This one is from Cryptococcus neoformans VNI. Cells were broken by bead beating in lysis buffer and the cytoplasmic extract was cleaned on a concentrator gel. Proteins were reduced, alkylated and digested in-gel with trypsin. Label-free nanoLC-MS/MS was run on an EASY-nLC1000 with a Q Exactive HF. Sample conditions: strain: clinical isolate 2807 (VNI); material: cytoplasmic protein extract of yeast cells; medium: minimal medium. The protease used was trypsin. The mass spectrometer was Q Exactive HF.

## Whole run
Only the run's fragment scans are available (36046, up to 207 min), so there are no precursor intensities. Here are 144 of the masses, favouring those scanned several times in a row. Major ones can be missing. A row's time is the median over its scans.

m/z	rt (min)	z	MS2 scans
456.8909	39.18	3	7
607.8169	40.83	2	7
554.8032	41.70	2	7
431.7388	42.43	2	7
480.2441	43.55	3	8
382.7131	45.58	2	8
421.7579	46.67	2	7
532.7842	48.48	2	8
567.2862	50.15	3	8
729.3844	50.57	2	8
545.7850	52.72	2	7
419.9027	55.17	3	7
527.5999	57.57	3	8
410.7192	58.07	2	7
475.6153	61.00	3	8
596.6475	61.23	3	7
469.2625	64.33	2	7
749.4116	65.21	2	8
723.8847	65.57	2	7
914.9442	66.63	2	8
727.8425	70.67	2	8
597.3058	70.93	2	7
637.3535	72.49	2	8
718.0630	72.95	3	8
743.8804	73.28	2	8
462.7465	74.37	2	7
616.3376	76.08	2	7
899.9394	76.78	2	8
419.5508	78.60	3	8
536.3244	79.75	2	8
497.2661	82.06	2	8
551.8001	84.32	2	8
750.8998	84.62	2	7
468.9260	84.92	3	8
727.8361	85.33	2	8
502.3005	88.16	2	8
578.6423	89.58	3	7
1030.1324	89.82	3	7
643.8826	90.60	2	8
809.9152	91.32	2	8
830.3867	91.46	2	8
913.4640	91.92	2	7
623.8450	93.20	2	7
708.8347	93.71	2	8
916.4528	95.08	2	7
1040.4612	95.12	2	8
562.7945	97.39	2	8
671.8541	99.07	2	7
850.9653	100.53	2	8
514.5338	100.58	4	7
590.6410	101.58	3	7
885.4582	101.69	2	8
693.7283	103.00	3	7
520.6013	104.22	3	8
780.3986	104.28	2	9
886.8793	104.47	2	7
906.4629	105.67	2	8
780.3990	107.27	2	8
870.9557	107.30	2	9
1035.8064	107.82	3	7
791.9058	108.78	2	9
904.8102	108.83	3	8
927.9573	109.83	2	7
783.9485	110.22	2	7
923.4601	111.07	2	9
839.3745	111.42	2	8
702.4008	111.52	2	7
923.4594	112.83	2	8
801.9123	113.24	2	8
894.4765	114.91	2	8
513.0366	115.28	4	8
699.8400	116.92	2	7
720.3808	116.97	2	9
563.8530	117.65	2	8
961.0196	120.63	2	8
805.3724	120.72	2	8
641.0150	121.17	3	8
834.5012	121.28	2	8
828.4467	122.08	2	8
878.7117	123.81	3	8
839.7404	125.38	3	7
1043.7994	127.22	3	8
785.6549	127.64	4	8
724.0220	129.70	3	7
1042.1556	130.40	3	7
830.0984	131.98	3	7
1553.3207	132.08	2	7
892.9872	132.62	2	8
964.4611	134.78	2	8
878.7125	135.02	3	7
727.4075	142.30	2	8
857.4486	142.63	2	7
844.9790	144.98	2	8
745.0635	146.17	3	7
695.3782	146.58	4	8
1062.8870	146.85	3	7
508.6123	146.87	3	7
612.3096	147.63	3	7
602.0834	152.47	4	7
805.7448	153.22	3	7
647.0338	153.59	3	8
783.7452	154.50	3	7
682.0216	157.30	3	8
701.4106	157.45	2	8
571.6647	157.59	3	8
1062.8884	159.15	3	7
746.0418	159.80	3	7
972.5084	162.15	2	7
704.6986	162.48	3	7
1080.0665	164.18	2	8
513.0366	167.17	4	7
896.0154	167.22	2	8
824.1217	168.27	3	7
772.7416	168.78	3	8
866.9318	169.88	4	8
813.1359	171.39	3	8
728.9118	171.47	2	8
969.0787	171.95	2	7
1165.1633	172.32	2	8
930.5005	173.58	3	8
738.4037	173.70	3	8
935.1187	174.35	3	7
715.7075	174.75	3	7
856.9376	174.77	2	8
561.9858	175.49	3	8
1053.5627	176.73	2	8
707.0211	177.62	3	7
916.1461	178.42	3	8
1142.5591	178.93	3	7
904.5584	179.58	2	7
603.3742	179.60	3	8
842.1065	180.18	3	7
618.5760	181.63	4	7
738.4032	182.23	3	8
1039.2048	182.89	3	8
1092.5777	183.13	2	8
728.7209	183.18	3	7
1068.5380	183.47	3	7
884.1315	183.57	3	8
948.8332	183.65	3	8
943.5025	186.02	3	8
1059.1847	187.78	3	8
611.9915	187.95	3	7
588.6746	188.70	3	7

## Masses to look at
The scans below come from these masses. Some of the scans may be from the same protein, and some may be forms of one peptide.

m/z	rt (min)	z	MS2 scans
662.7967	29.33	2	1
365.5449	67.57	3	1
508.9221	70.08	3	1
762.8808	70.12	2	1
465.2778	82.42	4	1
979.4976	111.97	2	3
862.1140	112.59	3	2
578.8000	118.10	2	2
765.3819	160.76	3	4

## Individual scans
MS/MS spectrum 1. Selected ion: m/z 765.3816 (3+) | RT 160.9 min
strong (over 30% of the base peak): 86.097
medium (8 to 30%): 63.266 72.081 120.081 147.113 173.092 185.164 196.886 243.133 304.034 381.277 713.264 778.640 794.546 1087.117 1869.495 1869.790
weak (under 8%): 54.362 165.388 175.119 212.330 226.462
Potential peptides: unassigned

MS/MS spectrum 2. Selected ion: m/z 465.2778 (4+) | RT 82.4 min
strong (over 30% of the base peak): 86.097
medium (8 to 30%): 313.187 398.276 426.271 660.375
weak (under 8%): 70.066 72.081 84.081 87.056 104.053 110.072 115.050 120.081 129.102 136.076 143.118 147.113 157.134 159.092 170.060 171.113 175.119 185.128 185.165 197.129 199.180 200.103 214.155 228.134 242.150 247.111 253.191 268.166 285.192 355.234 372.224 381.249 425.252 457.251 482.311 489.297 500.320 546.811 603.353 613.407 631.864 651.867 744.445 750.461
Potential peptides: {"LAAGILGGLDNIHIKPGAK": 0.99}
Protein: rRNA 2'-O-methyltransferase fibrillarin (CNAG_06919, J9VR32)
Ions assigned:
86.097 → imm L/I
426.271 → b5
313.187 → b4
660.375 → y13 2+
398.276 → a5
372.224 → y4
143.118 → internal GI-CO
546.811 → y10 2+
185.128 → b2
157.134 → a2
129.102 → y1-H2O
171.113 → internal GI
110.072 → imm H
285.192 → a4
355.234 → internal AGIL
242.150 → y5-NH3 2+
70.066 → imm P
147.113 → y1
500.320 → y5
603.353 → y11 2+
631.864 → y12 2+
115.050 → internal GG
228.134 → internal NI
489.297 → y9 2+
84.081 → imm K-NH3
750.461 → y7
87.056 → imm N
200.103 → internal AAG
613.407 → y6
651.867 → y13-NH3 2+

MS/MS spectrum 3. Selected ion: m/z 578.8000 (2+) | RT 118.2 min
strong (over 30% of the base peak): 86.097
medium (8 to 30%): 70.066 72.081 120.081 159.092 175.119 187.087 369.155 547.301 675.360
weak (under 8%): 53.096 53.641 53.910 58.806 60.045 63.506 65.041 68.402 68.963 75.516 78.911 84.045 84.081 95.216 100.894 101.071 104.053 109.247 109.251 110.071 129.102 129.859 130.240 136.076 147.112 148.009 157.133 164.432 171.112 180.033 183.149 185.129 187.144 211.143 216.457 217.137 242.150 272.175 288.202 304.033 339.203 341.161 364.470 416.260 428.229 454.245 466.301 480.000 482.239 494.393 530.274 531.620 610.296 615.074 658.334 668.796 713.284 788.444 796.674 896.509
Potential peptides: {"(pyro)-QAWIQMQLR": 0.99}
Protein: Glutamate decarboxylase (CNAG_05260, J9VJW5)
Ions assigned:
86.097 → imm L/I
547.301 → y4
675.360 → y5
369.155 → b3
159.092 → imm W
175.119 → y1
416.260 → y3
454.245 → a4
101.071 → imm Q
482.239 → b4
658.334 → y5-NH3
288.202 → y2
242.150 → internal IQ
428.229 → internal WIQ
104.053 → imm M
341.161 → a3
788.444 → y6
610.296 → b5
84.045 → a1
530.274 → y4-NH3

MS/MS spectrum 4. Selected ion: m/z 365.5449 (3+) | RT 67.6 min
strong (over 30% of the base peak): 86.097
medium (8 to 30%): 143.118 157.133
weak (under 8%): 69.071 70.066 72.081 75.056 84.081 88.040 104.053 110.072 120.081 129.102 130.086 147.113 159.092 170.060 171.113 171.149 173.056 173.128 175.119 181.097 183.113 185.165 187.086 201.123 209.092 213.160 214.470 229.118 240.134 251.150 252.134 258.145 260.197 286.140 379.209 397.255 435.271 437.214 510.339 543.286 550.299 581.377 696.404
Potential peptides: {"LDGIDALHIK": 0.99}
Protein: Glutamate decarboxylase (CNAG_05260, J9VJW5)
Ions assigned:
86.097 → imm L/I
143.118 → internal GI-CO
696.404 → y6
147.113 → y1
201.123 → a2
129.102 → y1-H2O
229.118 → b2
397.255 → y3
260.197 → y2
171.113 → internal GI
84.081 → imm K-NH3
581.377 → y5
437.214 → internal DALH
130.086 → y1-NH3
286.140 → b3
110.072 → imm H
510.339 → y4
88.040 → imm D
251.150 → internal LH
173.056 → internal DG
258.145 → a3
435.271 → internal ALHI

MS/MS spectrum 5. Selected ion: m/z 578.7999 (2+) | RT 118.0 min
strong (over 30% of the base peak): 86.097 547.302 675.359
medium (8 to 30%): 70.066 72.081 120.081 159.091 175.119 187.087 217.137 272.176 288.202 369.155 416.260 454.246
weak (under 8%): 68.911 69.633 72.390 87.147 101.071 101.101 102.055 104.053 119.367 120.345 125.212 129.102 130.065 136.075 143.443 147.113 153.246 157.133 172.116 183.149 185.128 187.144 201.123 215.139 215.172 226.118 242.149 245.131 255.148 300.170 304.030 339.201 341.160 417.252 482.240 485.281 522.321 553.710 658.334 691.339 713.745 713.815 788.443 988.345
Same precursor as scan 3 and at about the same time. Shared peaks include that scan's b3, b4, y1, y2, y3, y4, y5 and y6.
Potential peptides: {"(pyro)-QAWIQMQLR": 0.99}
Protein: Glutamate decarboxylase (CNAG_05260, J9VJW5)
Ions assigned:
86.097 → imm L/I
675.359 → y5
547.302 → y4
369.155 → b3
159.091 → imm W
272.176 → internal WI-CO
416.260 → y3
175.119 → y1
454.246 → a4
288.202 → y2
101.071 → imm Q
482.240 → b4
242.149 → internal IQ
788.443 → y6
341.160 → a3
104.053 → imm M
300.170 → internal WI
658.334 → y5-NH3

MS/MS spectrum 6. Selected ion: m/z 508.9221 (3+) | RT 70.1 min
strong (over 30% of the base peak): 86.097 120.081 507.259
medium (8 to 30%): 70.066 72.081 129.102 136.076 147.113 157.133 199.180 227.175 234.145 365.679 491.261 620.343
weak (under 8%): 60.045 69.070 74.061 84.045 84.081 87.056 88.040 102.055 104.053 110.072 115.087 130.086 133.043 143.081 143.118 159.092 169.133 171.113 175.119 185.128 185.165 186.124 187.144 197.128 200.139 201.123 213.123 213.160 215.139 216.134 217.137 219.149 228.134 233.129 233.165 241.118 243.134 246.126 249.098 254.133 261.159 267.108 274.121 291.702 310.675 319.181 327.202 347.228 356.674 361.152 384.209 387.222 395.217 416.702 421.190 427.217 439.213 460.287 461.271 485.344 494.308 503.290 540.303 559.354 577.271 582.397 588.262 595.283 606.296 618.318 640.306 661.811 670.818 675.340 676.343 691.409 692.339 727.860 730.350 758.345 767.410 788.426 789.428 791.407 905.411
Potential peptides: {"ALEHSGYFIC(cam)LSK": 0.99}
Protein: Glutamate decarboxylase (CNAG_05260, J9VJW5)
Ions assigned:
86.097 → imm L/I
120.081 → imm F
507.259 → y4
157.133 → a2
620.343 → y5
136.076 → imm Y
234.145 → y2
129.102 → y1-H2O
147.113 → y1
347.228 → y3
758.345 → b7
185.128 → b2
233.165 → internal FI-CO
267.108 → internal EH
84.081 → imm K-NH3
110.072 → imm H
215.139 → internal LE-CO
133.043 → imm C(cam)
274.121 → internal IC(cam)
595.283 → b6
384.209 → y6 2+
767.410 → y6
310.675 → y5 2+
249.098 → internal EH-H2O
246.126 → internal IC(cam)-CO
130.086 → y1-NH3
661.811 → y11-H2O 2+
60.045 → imm S
254.133 → y4 2+
102.055 → imm E
243.134 → internal LE
361.152 → internal C(cam)LS
216.134 → y2-H2O
84.045 → imm E-H2O
74.061 → y1 2+
261.159 → internal FI
606.296 → y10 2+
730.350 → a7
577.271 → b6-H2O
670.818 → y11 2+
201.123 → internal LS
905.411 → b8
421.190 → internal FIC(cam)

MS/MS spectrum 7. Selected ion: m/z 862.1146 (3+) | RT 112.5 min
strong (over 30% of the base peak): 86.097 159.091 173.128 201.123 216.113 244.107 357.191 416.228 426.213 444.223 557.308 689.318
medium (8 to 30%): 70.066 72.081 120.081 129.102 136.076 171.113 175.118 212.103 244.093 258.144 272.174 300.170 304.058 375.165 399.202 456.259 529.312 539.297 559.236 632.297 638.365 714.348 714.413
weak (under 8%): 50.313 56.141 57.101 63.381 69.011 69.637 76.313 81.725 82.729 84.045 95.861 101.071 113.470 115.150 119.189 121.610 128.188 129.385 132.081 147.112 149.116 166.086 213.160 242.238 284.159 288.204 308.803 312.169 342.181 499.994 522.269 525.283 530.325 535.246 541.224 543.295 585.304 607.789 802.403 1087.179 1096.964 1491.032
Potential peptides: {"SIGWIVPNYPLAPNC(cam)EKDEILR": 0.90}
Protein: Glutamate decarboxylase (CNAG_05260, J9VJW5)
Ions assigned:
173.128 → a2
159.091 → imm W
357.191 → internal IGW
444.223 → b4
416.228 → a4
86.097 → imm L/I
244.107 → internal GW
201.123 → b2
557.308 → b5
426.213 → b4-H2O
216.113 → internal GW-CO
539.297 → b5-H2O
375.165 → internal PNY
72.081 → imm V
258.144 → b3
70.066 → imm P
456.259 → internal GWIV
638.365 → b6-H2O
175.118 → y1
212.103 → internal PN
272.174 → internal WI-CO
136.076 → imm Y
529.312 → a5
300.170 → internal WI
171.113 → internal IG
530.325 → y4
585.304 → internal PNYPL
213.160 → internal IV
84.045 → imm E-H2O
288.204 → y2

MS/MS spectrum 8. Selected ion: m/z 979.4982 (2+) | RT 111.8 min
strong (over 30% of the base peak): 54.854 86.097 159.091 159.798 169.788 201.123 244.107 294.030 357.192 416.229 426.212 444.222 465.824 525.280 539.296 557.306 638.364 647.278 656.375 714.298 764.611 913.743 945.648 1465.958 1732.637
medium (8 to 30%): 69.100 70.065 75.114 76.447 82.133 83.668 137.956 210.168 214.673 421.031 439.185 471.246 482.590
Against scan 7, this peptide measures about 626.34 Da lighter. Recurring here: that scan's b2, b4 and b5.
Potential peptides: {"SIGWIVPNYPLAPNC(cam)EK": 0.90}
Protein: Glutamate decarboxylase (CNAG_05260, J9VJW5)
Ions assigned:
539.296 → b5-H2O
444.222 → b4
86.097 → imm L/I
159.091 → imm W
647.278 → y5
656.375 → b6
416.229 → a4
357.192 → internal IGW
638.364 → b6-H2O
426.212 → b4-H2O
244.107 → internal GW
557.306 → b5
201.123 → b2
70.065 → imm P

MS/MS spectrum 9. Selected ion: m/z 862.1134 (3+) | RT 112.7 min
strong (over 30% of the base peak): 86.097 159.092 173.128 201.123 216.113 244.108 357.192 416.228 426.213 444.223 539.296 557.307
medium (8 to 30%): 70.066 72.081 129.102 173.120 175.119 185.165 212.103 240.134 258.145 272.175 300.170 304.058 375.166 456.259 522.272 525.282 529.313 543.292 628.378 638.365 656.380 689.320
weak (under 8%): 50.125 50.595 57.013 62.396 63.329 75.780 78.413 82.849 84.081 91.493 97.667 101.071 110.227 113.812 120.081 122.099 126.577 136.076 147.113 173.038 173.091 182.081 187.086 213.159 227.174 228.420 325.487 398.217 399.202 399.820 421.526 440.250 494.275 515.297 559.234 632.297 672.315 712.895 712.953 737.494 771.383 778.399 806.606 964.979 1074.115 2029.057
The same precursor as scan 7 and at about the same time. Shared peaks include that scan's b2, b3, b4, b5 and y1.
Potential peptides: {"SIGWIVPNYPLAPNC(cam)EKDEILR": 0.90}
Protein: Glutamate decarboxylase (CNAG_05260, J9VJW5)
Ions assigned:
173.128 → a2
159.092 → imm W
416.228 → a4
357.192 → internal IGW
444.223 → b4
244.108 → internal GW
86.097 → imm L/I
201.123 → b2
539.296 → b5-H2O
426.213 → b4-H2O
216.113 → internal GW-CO
557.307 → b5
375.166 → internal PNY
258.145 → b3
72.081 → imm V
529.313 → a5
456.259 → internal GWIV
638.365 → b6-H2O
628.378 → a6
212.103 → internal PN
70.066 → imm P
656.380 → b6
300.170 → internal WI
175.119 → y1
185.165 → internal IV-CO
272.175 → internal WI-CO
240.134 → b3-H2O
213.159 → internal IV
964.979 → y16 2+
136.076 → imm Y
227.174 → internal IL
84.081 → imm K-NH3

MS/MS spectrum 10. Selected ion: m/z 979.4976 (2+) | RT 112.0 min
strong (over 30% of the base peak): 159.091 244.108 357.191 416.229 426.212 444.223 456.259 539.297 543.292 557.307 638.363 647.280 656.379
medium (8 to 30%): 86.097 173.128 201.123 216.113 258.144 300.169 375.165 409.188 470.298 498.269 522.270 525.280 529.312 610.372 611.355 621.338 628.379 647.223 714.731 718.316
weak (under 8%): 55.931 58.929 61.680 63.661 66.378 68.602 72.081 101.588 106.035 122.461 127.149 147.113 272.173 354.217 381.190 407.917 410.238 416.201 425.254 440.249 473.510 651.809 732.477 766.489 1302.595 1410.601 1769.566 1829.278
Same precursor as scan 8 and at about the same time. Shared peaks include scan 8's b2, b4, b5, b6 and y5.
Potential peptides: {"SIGWIVPNYPLAPNC(cam)EK": 0.99}
Protein: Glutamate decarboxylase (CNAG_05260, J9VJW5)
Ions assigned:
444.223 → b4
539.297 → b5-H2O
357.191 → internal IGW
416.229 → a4
557.307 → b5
426.212 → b4-H2O
647.280 → y5
159.091 → imm W
638.363 → b6-H2O
244.108 → internal GW
656.379 → b6
456.259 → internal GWIV
529.312 → a5
628.379 → a6
216.113 → internal GW-CO
86.097 → imm L/I
258.144 → b3
201.123 → b2
173.128 → a2
718.316 → y6
300.169 → internal WI
375.165 → internal PNY
651.809 → y11 2+
147.113 → y1
272.173 → internal WI-CO
72.081 → imm V

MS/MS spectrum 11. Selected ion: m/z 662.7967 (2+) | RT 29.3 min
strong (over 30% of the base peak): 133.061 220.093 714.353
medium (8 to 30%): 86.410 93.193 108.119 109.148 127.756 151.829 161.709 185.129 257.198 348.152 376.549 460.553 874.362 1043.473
Potential peptides: {"ALTESTSSAEQSN": 0.85, "something else": 0.15}
Protein: Glutamate decarboxylase (CNAG_05260, J9VJW5)
Ions assigned:
220.093 → y2
133.061 → y1
185.129 → b2
348.152 → y3

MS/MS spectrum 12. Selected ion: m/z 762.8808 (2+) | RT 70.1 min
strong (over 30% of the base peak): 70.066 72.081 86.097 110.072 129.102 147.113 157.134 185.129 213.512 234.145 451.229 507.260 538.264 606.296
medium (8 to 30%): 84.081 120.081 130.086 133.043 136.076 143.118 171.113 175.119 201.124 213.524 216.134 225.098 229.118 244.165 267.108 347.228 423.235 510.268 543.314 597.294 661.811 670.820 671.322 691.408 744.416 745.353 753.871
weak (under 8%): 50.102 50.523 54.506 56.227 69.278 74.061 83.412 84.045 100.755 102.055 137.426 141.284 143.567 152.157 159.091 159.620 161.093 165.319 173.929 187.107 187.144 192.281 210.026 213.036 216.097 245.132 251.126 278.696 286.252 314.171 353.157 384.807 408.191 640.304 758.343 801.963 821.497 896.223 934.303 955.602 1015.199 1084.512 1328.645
The same neutral mass as scan 6, at another charge and at about the same time. The peaks in common include that scan's b2, b7, y1, y2, y3, y4, y10 2+ and y11 2+.
Potential peptides: {"ALEHSGYFIC(cam)LSK": 0.99}
Protein: Glutamate decarboxylase (CNAG_05260, J9VJW5)
Ions assigned:
86.097 → imm L/I
234.145 → y2
147.113 → y1
451.229 → b4
110.072 → imm H
129.102 → y1-H2O
606.296 → y10 2+
185.129 → b2
507.260 → y4
157.134 → a2
538.264 → b5
423.235 → a4
347.228 → y3
136.076 → imm Y
130.086 → y1-NH3
267.108 → internal EH
84.081 → imm K-NH3
597.294 → y10-H2O 2+
753.871 → p-H2O 2+
120.081 → imm F
133.043 → imm C(cam)
216.134 → y2-H2O
671.322 → y11 2+ isotope
661.811 → y11-H2O 2+
225.098 → internal HS
201.124 → internal LS
670.820 → y11 2+
510.268 → a5
758.343 → b7
102.055 → imm E
314.171 → b3
84.045 → imm E-H2O

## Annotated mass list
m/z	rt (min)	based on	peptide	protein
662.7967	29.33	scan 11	ALTESTSSAEQSN	Glutamate decarboxylase (J9VJW5)
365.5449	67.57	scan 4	LDGIDALHIK	Glutamate decarboxylase (J9VJW5)
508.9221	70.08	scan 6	ALEHSGYFIC(cam)LSK	Glutamate decarboxylase (J9VJW5)
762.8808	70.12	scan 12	ALEHSGYFIC(cam)LSK	Glutamate decarboxylase (J9VJW5)
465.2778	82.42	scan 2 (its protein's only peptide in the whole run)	LAAGILGGLDNIHIKPGAK	rRNA 2'-O-methyltransferase fibrillarin (J9VR32) (rests on one peptide)
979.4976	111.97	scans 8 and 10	SIGWIVPNYPLAPNC(cam)EK	Glutamate decarboxylase (J9VJW5)
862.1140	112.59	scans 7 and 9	SIGWIVPNYPLAPNC(cam)EKDEILR	Glutamate decarboxylase (J9VJW5)
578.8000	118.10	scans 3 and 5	(pyro)-QAWIQMQLR	Glutamate decarboxylase (J9VJW5)
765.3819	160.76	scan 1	unlabelled	-

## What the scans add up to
- Scans 3, 4, 5, 6, 7, 8, 9, 10, 11 and 12: 6 peptides of Glutamate decarboxylase (CNAG_05260, J9VJW5). These scans cover residues 377-389, 395-407, 457-487 and 538-547 of its 557 residues.